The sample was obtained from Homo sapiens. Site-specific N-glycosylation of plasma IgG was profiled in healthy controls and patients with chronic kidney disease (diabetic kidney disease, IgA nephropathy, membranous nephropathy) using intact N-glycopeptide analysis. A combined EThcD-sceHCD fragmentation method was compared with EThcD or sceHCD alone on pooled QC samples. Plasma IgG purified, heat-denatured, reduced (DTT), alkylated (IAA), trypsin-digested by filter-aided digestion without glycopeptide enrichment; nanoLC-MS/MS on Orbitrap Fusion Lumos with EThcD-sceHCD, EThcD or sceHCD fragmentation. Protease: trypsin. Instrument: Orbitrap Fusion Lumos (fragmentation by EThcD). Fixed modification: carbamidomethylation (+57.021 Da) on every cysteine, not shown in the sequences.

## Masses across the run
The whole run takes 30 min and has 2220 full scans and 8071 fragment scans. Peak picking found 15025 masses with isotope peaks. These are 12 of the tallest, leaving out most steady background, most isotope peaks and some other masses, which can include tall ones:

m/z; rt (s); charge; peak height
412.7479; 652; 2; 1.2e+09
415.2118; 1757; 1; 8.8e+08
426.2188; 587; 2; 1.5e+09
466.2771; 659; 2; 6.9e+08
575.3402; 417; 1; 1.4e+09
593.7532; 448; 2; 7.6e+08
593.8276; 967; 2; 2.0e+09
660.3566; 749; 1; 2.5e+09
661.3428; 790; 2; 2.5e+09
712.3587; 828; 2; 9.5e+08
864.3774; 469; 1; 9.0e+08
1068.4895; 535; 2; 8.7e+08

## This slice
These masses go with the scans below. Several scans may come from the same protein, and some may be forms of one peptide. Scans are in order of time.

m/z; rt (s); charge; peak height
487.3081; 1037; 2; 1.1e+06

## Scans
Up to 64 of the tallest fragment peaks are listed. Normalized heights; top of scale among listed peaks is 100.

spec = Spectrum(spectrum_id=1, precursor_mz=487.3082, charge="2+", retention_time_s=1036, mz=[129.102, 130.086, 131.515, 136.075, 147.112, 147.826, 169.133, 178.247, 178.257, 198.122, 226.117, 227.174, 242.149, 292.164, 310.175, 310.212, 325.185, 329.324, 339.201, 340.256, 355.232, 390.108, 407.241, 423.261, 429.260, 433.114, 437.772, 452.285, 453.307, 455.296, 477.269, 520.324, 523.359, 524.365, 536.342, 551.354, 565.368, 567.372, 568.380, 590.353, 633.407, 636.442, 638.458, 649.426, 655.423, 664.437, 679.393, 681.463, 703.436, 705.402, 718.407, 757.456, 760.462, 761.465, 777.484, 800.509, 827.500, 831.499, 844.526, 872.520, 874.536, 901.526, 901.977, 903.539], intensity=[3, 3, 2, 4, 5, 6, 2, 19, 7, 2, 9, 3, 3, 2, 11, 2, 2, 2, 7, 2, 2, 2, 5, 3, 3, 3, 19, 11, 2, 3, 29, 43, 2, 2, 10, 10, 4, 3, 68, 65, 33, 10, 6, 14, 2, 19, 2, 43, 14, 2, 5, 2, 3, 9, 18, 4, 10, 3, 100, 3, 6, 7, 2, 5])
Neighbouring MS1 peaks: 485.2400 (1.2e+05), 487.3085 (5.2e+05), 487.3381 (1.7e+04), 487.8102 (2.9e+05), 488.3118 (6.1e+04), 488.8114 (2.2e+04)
First choice: QLVPLLYK
Estimated probability: 90%
Alternatives: none found
Protein: Desert hedgehog protein (DHH, O43323)
Fragment ions:
c7: 844.526
c5: 568.380
c6: 681.463
z4: 520.324
b6: 664.437
y2: 310.175
y4: 536.342
b7: 827.500
a6: 636.442
b5: 551.354
y1: 147.112
z3: 407.241
Y immonium: 136.075
y1-H2O: 129.102
c4: 455.296
b2: 242.149
c5-H: 567.372
y3: 423.261
int LL: 227.174
y1-NH3: 130.086
y2-H2O: 292.164
int LVP: 310.212
a5: 523.359

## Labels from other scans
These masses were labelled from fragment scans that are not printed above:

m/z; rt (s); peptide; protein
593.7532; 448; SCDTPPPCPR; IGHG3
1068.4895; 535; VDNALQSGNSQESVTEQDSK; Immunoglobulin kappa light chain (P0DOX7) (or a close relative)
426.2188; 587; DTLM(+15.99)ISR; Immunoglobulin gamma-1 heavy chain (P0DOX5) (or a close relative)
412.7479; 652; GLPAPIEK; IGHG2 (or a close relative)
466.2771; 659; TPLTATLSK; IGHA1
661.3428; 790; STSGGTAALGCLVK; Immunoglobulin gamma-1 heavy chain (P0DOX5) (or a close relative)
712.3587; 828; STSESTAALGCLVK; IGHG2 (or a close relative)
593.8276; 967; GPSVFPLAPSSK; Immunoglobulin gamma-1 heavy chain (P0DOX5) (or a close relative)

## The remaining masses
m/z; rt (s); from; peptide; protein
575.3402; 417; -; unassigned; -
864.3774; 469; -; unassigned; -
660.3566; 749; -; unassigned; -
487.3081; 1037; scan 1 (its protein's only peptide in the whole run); QLVPLLYK; DHH (rests on one peptide)
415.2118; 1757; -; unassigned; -